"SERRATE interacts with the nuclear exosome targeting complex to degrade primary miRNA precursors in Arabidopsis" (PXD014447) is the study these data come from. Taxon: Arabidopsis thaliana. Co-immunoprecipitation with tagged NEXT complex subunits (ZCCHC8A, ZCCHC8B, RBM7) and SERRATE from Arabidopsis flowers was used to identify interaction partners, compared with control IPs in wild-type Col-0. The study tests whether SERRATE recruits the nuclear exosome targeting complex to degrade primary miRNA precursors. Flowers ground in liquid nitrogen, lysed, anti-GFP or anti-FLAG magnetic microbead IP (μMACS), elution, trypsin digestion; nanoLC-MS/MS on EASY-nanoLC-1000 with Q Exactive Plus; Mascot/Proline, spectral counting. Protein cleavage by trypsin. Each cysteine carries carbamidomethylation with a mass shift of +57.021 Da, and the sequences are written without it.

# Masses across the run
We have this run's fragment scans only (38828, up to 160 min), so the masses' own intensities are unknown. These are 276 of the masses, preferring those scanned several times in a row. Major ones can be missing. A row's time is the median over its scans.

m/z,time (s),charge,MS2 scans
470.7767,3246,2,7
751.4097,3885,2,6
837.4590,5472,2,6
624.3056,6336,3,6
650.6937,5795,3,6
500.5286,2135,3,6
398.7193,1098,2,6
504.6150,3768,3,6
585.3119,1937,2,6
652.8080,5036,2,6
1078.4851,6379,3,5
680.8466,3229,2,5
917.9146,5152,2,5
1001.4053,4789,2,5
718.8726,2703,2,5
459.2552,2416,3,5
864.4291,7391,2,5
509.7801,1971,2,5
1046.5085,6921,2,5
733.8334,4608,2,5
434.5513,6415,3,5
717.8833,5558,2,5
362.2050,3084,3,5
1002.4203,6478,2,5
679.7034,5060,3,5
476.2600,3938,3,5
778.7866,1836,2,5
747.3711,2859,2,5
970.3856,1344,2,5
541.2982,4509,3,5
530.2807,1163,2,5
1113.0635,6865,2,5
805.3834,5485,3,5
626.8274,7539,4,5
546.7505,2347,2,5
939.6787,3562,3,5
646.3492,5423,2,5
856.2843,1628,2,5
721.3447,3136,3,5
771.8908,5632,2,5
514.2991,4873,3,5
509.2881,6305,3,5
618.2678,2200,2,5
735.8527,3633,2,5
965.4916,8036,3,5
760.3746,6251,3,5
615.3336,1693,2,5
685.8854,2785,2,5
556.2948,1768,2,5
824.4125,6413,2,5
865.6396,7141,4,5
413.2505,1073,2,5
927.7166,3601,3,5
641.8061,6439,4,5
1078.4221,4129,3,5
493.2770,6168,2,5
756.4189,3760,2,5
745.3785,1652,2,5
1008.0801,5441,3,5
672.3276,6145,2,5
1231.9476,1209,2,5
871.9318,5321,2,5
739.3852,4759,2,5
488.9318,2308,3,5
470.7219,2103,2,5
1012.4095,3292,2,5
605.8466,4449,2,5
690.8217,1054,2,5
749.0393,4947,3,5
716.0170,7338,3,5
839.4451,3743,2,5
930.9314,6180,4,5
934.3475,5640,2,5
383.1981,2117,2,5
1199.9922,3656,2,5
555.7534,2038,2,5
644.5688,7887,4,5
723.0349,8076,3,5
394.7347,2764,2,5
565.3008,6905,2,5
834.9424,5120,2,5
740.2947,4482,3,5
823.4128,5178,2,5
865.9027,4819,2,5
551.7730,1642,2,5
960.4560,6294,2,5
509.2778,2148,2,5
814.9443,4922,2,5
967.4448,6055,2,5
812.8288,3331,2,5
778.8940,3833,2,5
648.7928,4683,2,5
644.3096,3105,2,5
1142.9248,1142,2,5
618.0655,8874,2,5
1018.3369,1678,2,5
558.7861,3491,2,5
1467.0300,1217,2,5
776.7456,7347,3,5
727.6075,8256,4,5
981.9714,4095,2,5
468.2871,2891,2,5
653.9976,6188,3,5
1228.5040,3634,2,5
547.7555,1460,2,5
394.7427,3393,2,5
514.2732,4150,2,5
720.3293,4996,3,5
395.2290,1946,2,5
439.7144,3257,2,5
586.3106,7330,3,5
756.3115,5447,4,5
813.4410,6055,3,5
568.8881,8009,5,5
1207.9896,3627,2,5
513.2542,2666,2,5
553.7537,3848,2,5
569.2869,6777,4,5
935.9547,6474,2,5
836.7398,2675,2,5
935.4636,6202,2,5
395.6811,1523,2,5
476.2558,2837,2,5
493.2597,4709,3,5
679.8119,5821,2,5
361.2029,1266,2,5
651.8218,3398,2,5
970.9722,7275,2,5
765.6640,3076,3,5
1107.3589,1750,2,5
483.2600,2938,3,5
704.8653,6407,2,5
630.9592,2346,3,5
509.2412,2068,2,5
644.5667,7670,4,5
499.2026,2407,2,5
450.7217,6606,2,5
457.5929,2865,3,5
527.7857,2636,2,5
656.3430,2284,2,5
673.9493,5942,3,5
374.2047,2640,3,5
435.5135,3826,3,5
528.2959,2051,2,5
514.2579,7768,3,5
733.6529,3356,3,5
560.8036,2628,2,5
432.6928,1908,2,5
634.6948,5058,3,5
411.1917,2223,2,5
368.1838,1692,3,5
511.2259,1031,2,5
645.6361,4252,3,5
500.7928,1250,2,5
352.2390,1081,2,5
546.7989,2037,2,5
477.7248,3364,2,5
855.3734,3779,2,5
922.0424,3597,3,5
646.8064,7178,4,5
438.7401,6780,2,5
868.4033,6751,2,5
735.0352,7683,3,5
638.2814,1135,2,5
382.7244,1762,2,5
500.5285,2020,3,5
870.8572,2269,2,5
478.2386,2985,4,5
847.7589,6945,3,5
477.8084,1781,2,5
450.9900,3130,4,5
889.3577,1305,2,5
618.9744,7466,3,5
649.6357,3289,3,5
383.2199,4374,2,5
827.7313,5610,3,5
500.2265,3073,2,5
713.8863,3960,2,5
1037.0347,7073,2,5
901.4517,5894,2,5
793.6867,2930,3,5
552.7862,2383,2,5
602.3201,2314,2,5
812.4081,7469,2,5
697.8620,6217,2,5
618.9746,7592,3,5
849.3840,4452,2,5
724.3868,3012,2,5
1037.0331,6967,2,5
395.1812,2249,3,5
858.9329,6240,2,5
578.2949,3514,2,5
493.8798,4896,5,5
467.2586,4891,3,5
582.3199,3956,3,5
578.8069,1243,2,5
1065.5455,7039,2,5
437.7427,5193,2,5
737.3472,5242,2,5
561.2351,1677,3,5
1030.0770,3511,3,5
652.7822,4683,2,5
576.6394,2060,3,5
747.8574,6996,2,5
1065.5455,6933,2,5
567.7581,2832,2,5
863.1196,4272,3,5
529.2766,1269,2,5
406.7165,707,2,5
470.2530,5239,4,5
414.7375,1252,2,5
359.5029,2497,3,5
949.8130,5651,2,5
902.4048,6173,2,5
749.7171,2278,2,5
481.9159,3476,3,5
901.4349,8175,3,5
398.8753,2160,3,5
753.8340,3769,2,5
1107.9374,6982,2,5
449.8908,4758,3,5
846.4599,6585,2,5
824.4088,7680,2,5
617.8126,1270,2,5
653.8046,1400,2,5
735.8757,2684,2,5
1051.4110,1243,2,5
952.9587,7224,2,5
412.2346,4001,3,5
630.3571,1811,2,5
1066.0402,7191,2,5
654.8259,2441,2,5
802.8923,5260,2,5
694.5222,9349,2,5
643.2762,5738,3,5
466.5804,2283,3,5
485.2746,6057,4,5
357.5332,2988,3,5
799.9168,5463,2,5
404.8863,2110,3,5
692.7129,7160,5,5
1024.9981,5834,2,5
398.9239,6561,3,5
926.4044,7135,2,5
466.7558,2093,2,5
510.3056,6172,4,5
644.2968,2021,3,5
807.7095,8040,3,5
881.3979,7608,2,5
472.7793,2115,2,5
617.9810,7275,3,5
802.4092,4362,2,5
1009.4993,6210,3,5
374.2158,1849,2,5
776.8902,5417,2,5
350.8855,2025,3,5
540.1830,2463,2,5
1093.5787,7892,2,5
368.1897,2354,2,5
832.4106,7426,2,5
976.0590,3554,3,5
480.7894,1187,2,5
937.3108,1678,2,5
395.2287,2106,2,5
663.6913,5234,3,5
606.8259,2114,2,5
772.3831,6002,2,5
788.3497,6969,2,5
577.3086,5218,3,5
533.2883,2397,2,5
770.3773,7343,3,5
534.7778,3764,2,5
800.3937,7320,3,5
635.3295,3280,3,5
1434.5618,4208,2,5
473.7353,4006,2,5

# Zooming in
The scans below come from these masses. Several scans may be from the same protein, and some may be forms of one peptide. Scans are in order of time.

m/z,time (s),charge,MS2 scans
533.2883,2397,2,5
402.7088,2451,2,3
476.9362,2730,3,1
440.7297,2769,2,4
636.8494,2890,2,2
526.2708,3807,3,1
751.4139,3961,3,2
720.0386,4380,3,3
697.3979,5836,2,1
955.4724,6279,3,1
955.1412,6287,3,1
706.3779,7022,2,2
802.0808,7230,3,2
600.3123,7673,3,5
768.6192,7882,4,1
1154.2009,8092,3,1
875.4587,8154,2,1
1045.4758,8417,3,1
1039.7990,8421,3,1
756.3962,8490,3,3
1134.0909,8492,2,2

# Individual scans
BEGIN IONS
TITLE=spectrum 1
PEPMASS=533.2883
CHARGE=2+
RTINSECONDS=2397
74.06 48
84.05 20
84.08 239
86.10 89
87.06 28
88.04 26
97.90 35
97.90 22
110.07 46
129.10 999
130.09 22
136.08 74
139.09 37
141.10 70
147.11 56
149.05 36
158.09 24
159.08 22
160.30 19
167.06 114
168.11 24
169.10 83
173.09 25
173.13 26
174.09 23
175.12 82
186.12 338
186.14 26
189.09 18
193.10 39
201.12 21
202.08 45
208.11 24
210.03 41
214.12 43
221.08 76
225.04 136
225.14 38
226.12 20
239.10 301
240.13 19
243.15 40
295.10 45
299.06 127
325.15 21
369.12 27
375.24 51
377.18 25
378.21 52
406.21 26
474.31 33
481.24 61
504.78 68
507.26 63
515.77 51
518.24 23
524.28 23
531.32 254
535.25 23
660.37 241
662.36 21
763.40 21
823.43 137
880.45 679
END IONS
Peptide: GKGYEGVVTR 0.99
Assignments:
  74.06 imm T
  84.05 imm E-H2O
  84.08 imm K-NH3
  136.08 imm Y
  158.09 y1-NH3
  168.11 b2-H2O
  169.10 b2-NH3
  173.13 VT-CO internal
  175.12 y1
  186.12 b2
  201.12 VT internal
  225.14 b3-H2O
  226.12 b3-NH3
  243.15 b3
  375.24 y3
  378.21 a4
  406.21 b4
  474.31 y4
  504.78 y9 2+
  507.26 a5
  524.28 parent-H2O 2+
  531.32 y5
  535.25 b5
  660.37 y6
  823.43 y7
  880.45 y8

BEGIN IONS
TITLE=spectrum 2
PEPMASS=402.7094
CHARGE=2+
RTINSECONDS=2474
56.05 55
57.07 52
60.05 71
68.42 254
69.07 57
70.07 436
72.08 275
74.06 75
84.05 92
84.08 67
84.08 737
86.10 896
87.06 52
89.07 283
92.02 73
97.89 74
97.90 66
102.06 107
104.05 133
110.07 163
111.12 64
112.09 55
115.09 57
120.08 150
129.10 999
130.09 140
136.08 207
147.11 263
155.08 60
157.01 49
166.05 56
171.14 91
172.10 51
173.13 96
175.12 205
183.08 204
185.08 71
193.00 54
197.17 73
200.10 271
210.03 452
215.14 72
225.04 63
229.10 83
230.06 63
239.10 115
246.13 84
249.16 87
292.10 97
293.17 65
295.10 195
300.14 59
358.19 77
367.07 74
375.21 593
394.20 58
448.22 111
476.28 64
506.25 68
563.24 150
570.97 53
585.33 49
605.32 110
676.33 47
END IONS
Peptide: AQVMPMK 0.98
Assignments:
  70.07 imm P
  72.08 imm V
  84.05 imm Q-NH3
  84.08 imm K-NH3
  104.05 imm M
  129.10 y1-H2O
  130.09 y1-NH3
  147.11 y1
  183.08 b2-NH3
  200.10 b2
  375.21 y3
  506.25 y4
  605.32 y5

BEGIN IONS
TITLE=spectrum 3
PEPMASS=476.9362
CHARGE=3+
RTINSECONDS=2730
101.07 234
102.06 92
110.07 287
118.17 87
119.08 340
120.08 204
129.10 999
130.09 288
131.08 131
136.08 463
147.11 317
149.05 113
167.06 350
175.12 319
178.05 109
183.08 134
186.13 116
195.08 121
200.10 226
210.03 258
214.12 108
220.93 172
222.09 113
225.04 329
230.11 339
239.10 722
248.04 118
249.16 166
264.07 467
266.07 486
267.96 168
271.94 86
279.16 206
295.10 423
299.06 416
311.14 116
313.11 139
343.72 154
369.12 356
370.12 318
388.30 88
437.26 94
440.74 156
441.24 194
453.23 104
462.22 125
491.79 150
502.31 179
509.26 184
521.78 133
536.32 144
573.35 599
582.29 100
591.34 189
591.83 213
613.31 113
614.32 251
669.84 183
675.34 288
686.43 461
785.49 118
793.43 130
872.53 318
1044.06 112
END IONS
Peptide: TQQAQSVIAQAKR 0.99
Assignments:
  101.07 imm Q
  175.12 y1
  230.11 b2
  343.72 y6 2+
  491.79 y9-H2O 2+
  502.31 y4
  536.32 y10 2+
  573.35 y5
  591.34 y11-H2O 2+
  591.83 y11-NH3 2+
  686.43 y6
  872.53 y8

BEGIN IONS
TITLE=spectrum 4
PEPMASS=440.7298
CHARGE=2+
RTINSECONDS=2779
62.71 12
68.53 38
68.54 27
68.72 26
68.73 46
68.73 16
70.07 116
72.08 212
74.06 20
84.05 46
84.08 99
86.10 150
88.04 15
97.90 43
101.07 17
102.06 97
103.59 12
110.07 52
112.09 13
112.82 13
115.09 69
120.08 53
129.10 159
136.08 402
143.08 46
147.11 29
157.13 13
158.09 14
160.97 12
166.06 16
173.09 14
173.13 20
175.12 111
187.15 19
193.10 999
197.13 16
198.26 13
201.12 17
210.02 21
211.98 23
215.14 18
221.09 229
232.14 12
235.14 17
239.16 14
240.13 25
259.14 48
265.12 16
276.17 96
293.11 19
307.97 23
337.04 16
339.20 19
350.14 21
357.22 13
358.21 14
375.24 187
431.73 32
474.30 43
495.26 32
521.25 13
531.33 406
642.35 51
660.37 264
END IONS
Compared with scan 1, the neutral mass is about 185.12 Da lighter. Shared peaks include that scan's y1, y3, y4, y5 and y6. Moved by the same mass: that scan's b4 to 221.09 (b2 here), b5 to 350.14 (b3 here).
Peptide: GYEGVVTR 0.99
Assignments:
  72.08 imm V
  74.06 imm T
  84.05 imm E-H2O
  102.06 imm E
  112.09 imm R-NH3
  136.08 imm Y
  158.09 y1-NH3
  173.13 VT-CO internal
  175.12 y1
  193.10 a2
  201.12 VT internal
  221.09 b2
  259.14 y2-NH3
  265.12 YE-CO internal
  276.17 y2
  293.11 YE internal
  350.14 b3
  357.22 y3-H2O
  358.21 y3-NH3
  375.24 y3
  431.73 parent-H2O 2+
  474.30 y4
  531.33 y5
  642.35 y6-H2O
  660.37 y6

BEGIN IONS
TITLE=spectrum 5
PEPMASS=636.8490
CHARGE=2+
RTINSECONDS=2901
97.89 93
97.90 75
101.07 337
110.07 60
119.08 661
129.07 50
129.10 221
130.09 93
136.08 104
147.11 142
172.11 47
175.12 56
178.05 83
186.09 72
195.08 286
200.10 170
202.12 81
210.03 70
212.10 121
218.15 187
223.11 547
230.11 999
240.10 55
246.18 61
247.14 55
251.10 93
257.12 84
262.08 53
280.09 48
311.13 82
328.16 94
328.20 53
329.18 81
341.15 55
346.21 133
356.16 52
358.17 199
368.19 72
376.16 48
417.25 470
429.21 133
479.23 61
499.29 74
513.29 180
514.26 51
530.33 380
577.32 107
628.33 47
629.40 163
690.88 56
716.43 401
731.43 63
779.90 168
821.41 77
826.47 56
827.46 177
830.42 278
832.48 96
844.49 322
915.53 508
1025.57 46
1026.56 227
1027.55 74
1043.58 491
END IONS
Against scan 3, this peptide measures about 156.10 Da lighter. The peaks in common include scan 3's b2. Shifted by that mass: that scan's y4 to 346.21 (y3 here), y5 to 417.25 (y4 here), y6 to 530.33 (y5 here), y8 to 716.43 (y7 here).
Peptide: TQQAQSVIAQAK 0.99
Assignments:
  101.07 imm Q
  129.10 y1-H2O
  130.09 y1-NH3
  147.11 y1
  172.11 QA-CO internal
  200.10 QA internal
  202.12 a2
  212.10 b2-H2O
  218.15 y2
  230.11 b2
  257.12 QQ internal
  328.16 QQA internal
  328.20 y3-H2O
  329.18 y3-NH3
  341.15 b3-NH3
  346.21 y3
  358.17 b3
  417.25 y4
  429.21 b4
  513.29 y10-H2O 2+
  530.33 y5
  577.32 y11-H2O 2+
  629.40 y6
  716.43 y7
  827.46 y8-NH3
  844.49 y8
  915.53 y9
  1025.57 y10-H2O
  1026.56 y10-NH3
  1043.58 y10

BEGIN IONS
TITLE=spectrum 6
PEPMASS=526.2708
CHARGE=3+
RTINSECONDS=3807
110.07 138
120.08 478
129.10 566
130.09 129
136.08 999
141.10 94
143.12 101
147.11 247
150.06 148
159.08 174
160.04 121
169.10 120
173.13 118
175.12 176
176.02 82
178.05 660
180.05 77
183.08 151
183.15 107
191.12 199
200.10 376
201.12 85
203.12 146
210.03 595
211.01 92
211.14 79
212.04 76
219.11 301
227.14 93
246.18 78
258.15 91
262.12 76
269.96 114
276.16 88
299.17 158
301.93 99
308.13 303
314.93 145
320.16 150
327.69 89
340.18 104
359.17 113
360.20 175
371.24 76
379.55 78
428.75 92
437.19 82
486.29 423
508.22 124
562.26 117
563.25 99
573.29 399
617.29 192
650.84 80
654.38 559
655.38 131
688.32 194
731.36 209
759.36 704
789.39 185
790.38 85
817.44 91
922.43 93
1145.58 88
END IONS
Peptide: AQVMPMKNLSDGQR via the M+2 peak 0.80
Assignments:
  175.12 y1
  183.08 b2-NH3
  200.10 b2
  299.17 b3
  360.20 y3
  562.26 y5
  573.29 y10 2+
  789.39 y7
  1145.58 y10

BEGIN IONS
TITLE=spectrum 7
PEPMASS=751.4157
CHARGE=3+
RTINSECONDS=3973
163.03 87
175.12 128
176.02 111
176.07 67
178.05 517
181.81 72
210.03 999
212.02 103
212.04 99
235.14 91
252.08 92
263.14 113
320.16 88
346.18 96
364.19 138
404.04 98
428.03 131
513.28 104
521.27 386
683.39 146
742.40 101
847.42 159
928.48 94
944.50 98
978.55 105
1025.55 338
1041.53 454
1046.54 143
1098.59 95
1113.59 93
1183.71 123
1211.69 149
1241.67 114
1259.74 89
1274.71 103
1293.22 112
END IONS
Peptide: GRPKAPQVYTIPPPKEQM[Oxidation]AK 0.35
Assignments:
  346.18 VYT-H2O internal
  364.19 VYT internal
  521.27 y9 2+
  847.42 y7
  944.50 y8
  1041.53 y9
  1098.59 b10
  1211.69 b11

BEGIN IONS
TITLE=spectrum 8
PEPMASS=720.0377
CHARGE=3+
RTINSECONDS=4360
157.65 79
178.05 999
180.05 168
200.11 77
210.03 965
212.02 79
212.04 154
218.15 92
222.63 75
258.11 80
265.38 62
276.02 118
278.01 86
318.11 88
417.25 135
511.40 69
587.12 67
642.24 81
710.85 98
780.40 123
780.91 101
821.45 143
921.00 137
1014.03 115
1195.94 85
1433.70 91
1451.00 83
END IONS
Peptide: MGEAQVNRTQQAQSVIAQAK 0.90
Assignments:
  218.15 y2
  318.11 b3
  417.25 y4
  821.45 y15 2+
  921.00 y17 2+
  1014.03 y19 2+

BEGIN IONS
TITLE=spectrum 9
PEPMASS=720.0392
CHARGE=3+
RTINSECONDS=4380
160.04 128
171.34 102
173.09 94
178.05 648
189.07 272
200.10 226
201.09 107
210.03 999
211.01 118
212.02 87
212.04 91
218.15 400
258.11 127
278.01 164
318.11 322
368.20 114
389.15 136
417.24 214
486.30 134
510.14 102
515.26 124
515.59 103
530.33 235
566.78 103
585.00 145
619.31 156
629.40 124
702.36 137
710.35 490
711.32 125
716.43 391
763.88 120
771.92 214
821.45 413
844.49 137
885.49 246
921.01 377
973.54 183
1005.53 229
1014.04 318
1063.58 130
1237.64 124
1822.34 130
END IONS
Same precursor as scan 8 and at about the same time. Recurring here: that scan's b3, y2, y4, y15 2+, y17 2+ and y19 2+.
Peptide: MGEAQVNRTQQAQSVIAQAK 0.99
Assignments:
  173.09 EA-CO internal
  189.07 b2
  200.10 AQ internal
  201.09 EA internal
  218.15 y2
  258.11 GEA internal
  318.11 b3
  389.15 b4
  417.24 y4
  530.33 y5
  629.40 y6
  716.43 y7
  771.92 y14 2+
  821.45 y15 2+
  844.49 y8
  885.49 y16 2+
  921.01 y17 2+
  1005.53 y19-NH3 2+
  1014.04 y19 2+

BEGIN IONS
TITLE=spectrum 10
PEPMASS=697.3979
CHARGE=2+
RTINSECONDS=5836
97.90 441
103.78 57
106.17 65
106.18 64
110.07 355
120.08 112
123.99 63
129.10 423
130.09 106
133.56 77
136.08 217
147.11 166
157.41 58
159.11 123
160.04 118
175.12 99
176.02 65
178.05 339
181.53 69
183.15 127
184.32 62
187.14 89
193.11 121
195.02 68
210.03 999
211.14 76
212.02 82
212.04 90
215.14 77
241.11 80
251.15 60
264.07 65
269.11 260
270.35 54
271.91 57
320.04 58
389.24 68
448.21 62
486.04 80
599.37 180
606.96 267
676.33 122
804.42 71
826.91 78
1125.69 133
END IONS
Peptide: HMTAIIQPILEK 0.90
Assignments:
  110.07 imm H
  129.10 y1-H2O
  130.09 y1-NH3
  147.11 y1
  241.11 a2
  269.11 b2
  389.24 y3
  599.37 y5
  1125.69 y10

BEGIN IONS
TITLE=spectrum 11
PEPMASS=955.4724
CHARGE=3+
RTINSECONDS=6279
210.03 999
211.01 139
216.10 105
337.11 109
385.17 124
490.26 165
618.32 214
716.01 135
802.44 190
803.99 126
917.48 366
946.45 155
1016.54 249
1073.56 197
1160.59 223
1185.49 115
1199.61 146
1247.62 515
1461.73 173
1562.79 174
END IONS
Peptide: AAAPSKSAATSSN[Deamidated]GVDSLSSGVDALQISDR via the M+1 peak 0.80 / AAAPSKSAATSSNGVDSLSSGVDALQISDR via the M+2 peak 0.10
Either deamidation, or the instrument picked a heavier isotope.
Assignments (first sequence):
  490.26 y4
  618.32 y5
  802.44 y7
  917.48 y8
  1016.54 y9
  1073.56 y10
  1160.59 y11
  1247.62 y12

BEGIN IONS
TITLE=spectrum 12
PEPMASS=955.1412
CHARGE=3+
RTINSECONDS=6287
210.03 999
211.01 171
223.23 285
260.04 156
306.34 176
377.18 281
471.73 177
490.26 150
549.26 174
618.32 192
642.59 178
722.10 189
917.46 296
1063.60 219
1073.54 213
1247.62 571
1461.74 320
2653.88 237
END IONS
Peptide: AAAPSKSAATSSNGVDSLSSGVDALQISDR via the M+1 peak 0.50 / AAAPSKSAATSSN[Deamidated]GVDSLSSGVDALQISDR 0.10
Either deamidation, or the instrument picked a heavier isotope.
Assignments (first sequence):
  377.18 y3
  490.26 y4
  618.32 y5
  917.46 y8
  1247.62 y12

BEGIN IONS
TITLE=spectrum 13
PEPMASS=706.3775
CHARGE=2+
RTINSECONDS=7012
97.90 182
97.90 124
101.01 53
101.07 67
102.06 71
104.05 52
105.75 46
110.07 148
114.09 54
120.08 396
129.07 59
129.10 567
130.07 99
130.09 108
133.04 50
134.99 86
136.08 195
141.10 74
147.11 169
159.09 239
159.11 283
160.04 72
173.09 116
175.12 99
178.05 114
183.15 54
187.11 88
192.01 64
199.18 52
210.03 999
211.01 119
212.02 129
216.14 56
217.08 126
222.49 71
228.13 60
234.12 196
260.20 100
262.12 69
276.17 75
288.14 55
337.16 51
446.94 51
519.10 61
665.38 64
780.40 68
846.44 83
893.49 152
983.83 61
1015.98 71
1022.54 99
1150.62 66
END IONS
Peptide: NFKEIDEYLLK 0.99
Assignments:
  102.06 imm E
  120.08 imm F
  129.10 y1-H2O
  130.09 y1-NH3
  136.08 imm Y
  147.11 y1
  234.12 a2
  260.20 y2
  262.12 b2
  665.38 y5
  893.49 y7
  1022.54 y8
  1150.62 y9

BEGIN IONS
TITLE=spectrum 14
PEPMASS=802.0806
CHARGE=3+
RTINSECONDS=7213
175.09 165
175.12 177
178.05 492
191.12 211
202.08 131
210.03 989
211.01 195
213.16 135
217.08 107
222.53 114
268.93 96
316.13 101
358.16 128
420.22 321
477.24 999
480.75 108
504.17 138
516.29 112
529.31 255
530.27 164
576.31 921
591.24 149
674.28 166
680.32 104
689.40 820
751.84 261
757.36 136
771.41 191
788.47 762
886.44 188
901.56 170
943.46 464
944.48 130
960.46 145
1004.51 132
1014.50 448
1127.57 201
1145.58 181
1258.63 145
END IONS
Peptide: AFPNDYKTIQVLAGDGNAPGSIR 0.90
Assignments:
  175.12 y1
  191.12 a2
  529.31 y5
  771.41 y8
  886.44 y9
  943.46 y10
  1014.50 y11
Probable co-eluting peptide: AMDDAGLQKSQIDEIVLVGGSTR/3 at m/z 801.74, with y4 420.22, y5 477.24, y6 576.31, y8 788.47

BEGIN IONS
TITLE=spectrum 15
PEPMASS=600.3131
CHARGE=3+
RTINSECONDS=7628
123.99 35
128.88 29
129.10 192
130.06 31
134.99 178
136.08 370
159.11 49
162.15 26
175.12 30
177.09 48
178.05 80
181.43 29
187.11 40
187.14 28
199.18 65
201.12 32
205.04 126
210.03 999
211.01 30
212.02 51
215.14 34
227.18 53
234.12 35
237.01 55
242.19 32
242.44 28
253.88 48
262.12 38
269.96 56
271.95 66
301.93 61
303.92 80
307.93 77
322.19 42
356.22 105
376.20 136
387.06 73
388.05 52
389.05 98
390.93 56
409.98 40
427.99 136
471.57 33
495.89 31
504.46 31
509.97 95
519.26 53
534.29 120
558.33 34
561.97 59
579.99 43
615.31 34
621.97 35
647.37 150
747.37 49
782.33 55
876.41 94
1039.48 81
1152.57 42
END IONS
Compared with scan 13, the neutral mass is about 387.18 Da heavier. Shared peaks include that scan's b2. Shifted by that mass: that scan's y1 to 534.29 (y5 here), y2 to 647.37 (y6 here).
Peptide: NFKEIDEYLLKQTSA 0.99
Assignments:
  136.08 imm Y
  177.09 y2
  234.12 a2
  262.12 b2
  519.26 b4
  534.29 y5
  615.31 b5-NH3
  647.37 y6
  747.37 b6
  876.41 b7
  1039.48 b8
  1152.57 b9

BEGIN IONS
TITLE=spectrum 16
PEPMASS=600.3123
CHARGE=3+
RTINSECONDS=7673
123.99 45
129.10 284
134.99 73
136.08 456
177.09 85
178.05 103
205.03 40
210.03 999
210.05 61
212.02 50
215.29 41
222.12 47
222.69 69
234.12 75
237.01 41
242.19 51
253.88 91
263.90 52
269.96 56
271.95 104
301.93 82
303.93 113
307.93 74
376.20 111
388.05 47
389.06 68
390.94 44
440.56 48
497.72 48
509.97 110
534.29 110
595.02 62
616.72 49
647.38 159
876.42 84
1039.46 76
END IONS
The same precursor as scan 15. Shared peaks include that scan's b7, b8, y2, y5 and y6.
Peptide: NFKEIDEYLLKQTSA 0.90
Assignments:
  136.08 imm Y
  177.09 y2
  234.12 a2
  534.29 y5
  647.38 y6
  876.42 b7
  1039.46 b8

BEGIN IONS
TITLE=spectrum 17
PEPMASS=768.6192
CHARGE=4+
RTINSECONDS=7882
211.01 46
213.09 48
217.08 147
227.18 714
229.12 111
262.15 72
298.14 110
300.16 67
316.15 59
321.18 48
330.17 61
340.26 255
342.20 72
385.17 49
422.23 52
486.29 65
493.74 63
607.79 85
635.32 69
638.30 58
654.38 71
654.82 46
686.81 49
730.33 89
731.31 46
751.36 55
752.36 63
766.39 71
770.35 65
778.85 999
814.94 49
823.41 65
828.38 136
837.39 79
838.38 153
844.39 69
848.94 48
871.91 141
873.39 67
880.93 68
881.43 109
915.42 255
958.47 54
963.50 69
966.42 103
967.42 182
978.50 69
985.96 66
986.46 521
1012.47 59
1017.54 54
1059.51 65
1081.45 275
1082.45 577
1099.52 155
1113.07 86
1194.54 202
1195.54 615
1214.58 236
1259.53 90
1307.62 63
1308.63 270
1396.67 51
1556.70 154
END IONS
Peptide: YLSHDDLAALDLSVPSLCSMDKSETSSK via the M+2 peak 0.99
Assignments:
  217.08 SE internal
  229.12 DL internal
  298.14 DLS-H2O internal
  300.16 DLA internal
  316.15 DLS internal
  321.18 y3
  342.20 LDL internal
  422.23 y4
  493.74 b9 2+
  607.79 b11 2+
  638.30 y6
  686.81 y12 2+
  730.33 y13 2+
  731.31 b6
  766.39 y7
  778.85 y14 2+
  828.38 y15 2+
  844.39 b7
  871.91 y16 2+
  881.43 y8
  915.42 b8
  958.47 a9
  986.46 b9
  1012.47 y9
  1082.45 y10-NH3
  1214.58 b11
  1259.53 y11
  1396.67 b13-H2O
  1556.70 y14

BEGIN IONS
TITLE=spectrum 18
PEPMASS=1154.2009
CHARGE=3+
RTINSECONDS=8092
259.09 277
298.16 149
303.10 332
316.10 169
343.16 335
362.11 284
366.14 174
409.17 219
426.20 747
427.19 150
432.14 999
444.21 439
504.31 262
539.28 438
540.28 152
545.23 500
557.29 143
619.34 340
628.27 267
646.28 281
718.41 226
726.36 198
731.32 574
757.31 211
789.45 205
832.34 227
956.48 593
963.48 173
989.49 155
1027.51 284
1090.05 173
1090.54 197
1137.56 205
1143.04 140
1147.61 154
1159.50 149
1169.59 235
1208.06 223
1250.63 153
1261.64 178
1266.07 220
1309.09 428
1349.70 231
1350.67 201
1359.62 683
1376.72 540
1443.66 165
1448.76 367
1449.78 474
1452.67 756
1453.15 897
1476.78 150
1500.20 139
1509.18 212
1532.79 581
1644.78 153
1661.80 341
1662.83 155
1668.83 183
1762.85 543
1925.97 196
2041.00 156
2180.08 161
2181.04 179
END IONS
Peptide: DNLTLWTSDMQDDAADEIKEAAAPKPTEEQQ 0.90
Assignments:
  343.16 b3
  426.20 b4-H2O
  427.19 b4-NH3
  444.21 b4
  539.28 b5-H2O
  540.28 b5-NH3
  557.29 b5
  726.36 b6-NH3
  731.32 y6
  956.48 y8
  963.48 y18 2+
  1027.51 y9
  1159.50 b10-H2O
  1169.59 y11
  1208.06 y22 2+
  1309.09 y24 2+
  1359.62 y25 2+
  1443.66 y26-H2O 2+
  1452.67 y26 2+
  1500.20 y27-H2O 2+
  1509.18 y27 2+
  1668.83 y15
  1925.97 y18
  2041.00 y19

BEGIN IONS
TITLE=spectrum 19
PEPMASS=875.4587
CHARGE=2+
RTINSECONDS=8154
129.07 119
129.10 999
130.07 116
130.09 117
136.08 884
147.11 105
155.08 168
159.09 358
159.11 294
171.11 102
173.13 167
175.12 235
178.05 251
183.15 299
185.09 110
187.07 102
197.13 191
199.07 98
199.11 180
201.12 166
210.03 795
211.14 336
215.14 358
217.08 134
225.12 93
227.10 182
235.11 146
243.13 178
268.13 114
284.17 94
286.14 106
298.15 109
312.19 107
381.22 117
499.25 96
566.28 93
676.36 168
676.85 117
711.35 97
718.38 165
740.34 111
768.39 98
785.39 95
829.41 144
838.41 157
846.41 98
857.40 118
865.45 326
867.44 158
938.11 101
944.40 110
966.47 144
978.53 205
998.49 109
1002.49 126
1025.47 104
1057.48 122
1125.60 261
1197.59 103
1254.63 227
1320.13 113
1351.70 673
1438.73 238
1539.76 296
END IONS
Peptide: LPTSPEFLFTEEALR 0.99
Assignments:
  175.12 y1
  183.15 a2
  211.14 b2
  268.13 PTS-H2O internal
  286.14 PTS internal
  312.19 b3
  381.22 b4-H2O
  676.36 y11 2+
  711.35 y12-NH3 2+
  718.38 y6
  865.45 y7
  978.53 y8
  1125.60 y9
  1254.63 y10
  1351.70 y11
  1438.73 y12
  1539.76 y13

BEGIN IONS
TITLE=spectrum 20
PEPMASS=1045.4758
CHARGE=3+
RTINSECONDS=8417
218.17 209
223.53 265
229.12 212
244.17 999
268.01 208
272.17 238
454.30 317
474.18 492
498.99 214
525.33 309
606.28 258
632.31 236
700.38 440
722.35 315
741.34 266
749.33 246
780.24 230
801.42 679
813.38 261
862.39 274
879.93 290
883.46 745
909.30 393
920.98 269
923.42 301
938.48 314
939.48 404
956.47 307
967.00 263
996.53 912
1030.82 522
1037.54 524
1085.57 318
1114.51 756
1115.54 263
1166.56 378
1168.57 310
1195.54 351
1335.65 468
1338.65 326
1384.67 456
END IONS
Peptide: MIEWDPWGVP[Oxidation]DDYECEVIENDAPIPK via the M+1 peak 0.55 / MIEW[Oxidation]DPWGVPDDYECEVIENDAPIPK via the M+1 peak 0.10 / MIEWDPW[Oxidation]GVPDDYECEVIENDAPIPK via the M+1 peak 0.10 / M[Oxidation]IEWDPWGVPDDYECEVIENDAPIPK via the M+1 peak 0.10
Positional isomers that this scan does not fully resolve.
Assignments (first sequence):
  244.17 y2
  454.30 y4
  525.33 y5
  883.46 y8
  996.53 y9
  1114.51 b9
  1384.67 y12

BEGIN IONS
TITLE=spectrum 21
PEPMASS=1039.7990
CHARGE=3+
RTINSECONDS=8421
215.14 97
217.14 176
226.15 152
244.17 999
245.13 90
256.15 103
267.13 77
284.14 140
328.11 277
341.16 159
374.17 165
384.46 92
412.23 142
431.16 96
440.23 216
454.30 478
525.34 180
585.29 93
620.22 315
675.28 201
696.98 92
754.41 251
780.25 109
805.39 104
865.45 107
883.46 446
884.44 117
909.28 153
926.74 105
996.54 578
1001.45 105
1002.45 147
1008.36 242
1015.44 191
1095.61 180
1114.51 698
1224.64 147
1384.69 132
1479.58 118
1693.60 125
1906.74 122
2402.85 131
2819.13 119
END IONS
Peptide: MIEWDPWGVPDDYECEVIENDAPIPK 0.99
Assignments:
  217.14 a2
  226.15 y2-H2O
  244.17 y2
  245.13 b2
  256.15 PW-CO internal
  284.14 PW internal
  328.11 PDD internal
  341.16 PWG internal
  374.17 b3
  431.16 EWD internal
  440.23 PWGV internal
  454.30 y4
  525.34 y5
  620.22 PDDYE internal
  675.28 b5
  754.41 y7
  780.25 PDDYEC internal
  865.45 y8-H2O
  883.46 y8
  996.54 y9
  1002.45 y17 2+
  1015.44 b8
  1095.61 y10
  1114.51 b9
  1224.64 y11
  1384.69 y12

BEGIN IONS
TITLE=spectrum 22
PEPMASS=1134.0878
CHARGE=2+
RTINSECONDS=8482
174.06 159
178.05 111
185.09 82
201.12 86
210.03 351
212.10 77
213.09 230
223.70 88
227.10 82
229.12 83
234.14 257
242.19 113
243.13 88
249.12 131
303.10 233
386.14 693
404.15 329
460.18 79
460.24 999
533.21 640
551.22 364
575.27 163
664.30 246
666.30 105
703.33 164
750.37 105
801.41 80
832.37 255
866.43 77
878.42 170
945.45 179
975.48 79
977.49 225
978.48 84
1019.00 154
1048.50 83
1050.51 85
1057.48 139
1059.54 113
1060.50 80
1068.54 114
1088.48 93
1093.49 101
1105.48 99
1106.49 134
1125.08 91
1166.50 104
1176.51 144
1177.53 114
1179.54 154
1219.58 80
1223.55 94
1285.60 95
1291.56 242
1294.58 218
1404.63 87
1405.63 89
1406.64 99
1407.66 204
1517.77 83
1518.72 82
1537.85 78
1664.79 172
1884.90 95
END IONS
Peptide: LKTDYEQVSDDIKELATSVI 0.99
Assignments:
  242.19 b2
  750.37 b6
  878.42 b7
  975.48 b17 2+
  977.49 b8
  1019.00 b18 2+
  1068.54 b19 2+
  1125.08 parent-H2O 2+
  1179.54 b10
  1294.58 b11
  1407.66 b12
  1518.72 b13-NH3
  1664.79 b14

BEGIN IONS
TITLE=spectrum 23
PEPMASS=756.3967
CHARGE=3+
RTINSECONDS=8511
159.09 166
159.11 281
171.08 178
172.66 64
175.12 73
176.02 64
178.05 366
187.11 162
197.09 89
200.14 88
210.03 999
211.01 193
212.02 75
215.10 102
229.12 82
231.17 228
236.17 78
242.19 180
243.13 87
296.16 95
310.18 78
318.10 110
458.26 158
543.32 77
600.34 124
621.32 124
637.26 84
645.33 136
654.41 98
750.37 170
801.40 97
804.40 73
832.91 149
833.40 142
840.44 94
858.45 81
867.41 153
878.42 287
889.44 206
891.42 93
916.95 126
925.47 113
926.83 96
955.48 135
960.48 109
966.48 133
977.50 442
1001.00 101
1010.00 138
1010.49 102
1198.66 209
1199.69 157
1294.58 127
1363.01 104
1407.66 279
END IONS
Same neutral mass as scan 22, at another charge and at about the same time. Recurring here: that scan's b2, b6, b7, b8, b11 and b12.
Peptide: LKTDYEQVSDDIKELATSVI 0.99
Assignments:
  231.17 y2
  242.19 b2
  318.10 SDD internal
  458.26 b4
  621.32 b5
  750.37 b6
  832.91 b14 2+
  878.42 b7
  889.44 b15 2+
  960.48 b8-NH3
  966.48 b17-H2O 2+
  977.50 b8
  1010.00 b18-H2O 2+
  1010.49 b18-NH3 2+
  1294.58 b11
  1407.66 b12

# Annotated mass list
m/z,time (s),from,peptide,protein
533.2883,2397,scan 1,GKGYEGVVTR,ARP1 (or a close relative)
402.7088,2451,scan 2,AQVMPMK,ABCF1
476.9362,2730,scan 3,TQQAQSVIAQAKR,hypothetical protein (A0A654GBI9)
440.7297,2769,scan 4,GYEGVVTR,ARP1 (or a close relative)
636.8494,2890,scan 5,TQQAQSVIAQAK,hypothetical protein (A0A654GBI9)
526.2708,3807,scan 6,AQVMPMKNLSDGQR via the M+2 peak (uncertain),"ABCF1, if the peptide is right"
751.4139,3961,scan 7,GRPKAPQVYTIPPPKEQM[Oxidation]AK (only a guess),-
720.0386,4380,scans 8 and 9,MGEAQVNRTQQAQSVIAQAK,hypothetical protein (A0A654GBI9)
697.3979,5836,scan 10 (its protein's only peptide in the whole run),HMTAIIQPILEK,APUM24 (rests on one peptide)
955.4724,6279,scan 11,AAAPSKSAATSSN[Deamidated]GVDSLSSGVDALQISDR via the M+1 peak (uncertain),ABCF1
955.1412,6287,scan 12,AAAPSKSAATSSNGVDSLSSGVDALQISDR via the M+1 peak (only a guess),"ABCF1, if the peptide is right"
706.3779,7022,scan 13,NFKEIDEYLLK,MLP423
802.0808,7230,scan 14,AFPNDYKTIQVLAGDGNAPGSIR,MLP423
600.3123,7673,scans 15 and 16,NFKEIDEYLLKQTSA,MLP423
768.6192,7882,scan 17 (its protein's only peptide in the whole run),YLSHDDLAALDLSVPSLCSMDKSETSSK via the M+2 peak,APUM24 (rests on one peptide)
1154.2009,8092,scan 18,DNLTLWTSDMQDDAADEIKEAAAPKPTEEQQ,GRF2
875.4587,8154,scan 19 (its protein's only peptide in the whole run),LPTSPEFLFTEEALR,TIM23-2 (rests on one peptide)
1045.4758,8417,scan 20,MIEWDPWGVP[Oxidation]DDYECEVIENDAPIPK via the M+1 peak (uncertain),"At5g52840, if the peptide is right"
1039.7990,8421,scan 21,MIEWDPWGVPDDYECEVIENDAPIPK,At5g52840
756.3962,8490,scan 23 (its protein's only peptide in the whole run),LKTDYEQVSDDIKELATSVI,At5g08180 (rests on one peptide)
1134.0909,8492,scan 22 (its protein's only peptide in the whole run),LKTDYEQVSDDIKELATSVI,At5g08180 (rests on one peptide)

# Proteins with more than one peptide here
- Scans 1 and 4: 2 peptides of Large ribosomal subunit protein uL3z (ARP1, P17094). These scans cover residues 226-235 of its 389 residues. Each could also come from a close relative.
- Scans 2 and 11: 2 peptides of ABC transporter F family member 1 (ABCF1, Q9FJH6). These scans cover residues 25-54 and 491-497 of its 595 residues. Scans 6 and 12 may belong here too.
- Scans 3, 5, 8 and 9: 3 peptides of hypothetical protein (At5g55670, A0A654GBI9). These scans cover residues 318-338 of its 710 residues.
- Scans 10 and 17: 2 peptides of Pumilio homolog 24 (APUM24, Q9LRZ3). These scans cover residues 263-274 and 408-435 of its 641 residues.
- Scans 13, 14, 15 and 16: 3 peptides of MLP-like protein 423 (MLP423, Q93VR4). These scans cover residues 34-56 and 141-155 of its 155 residues.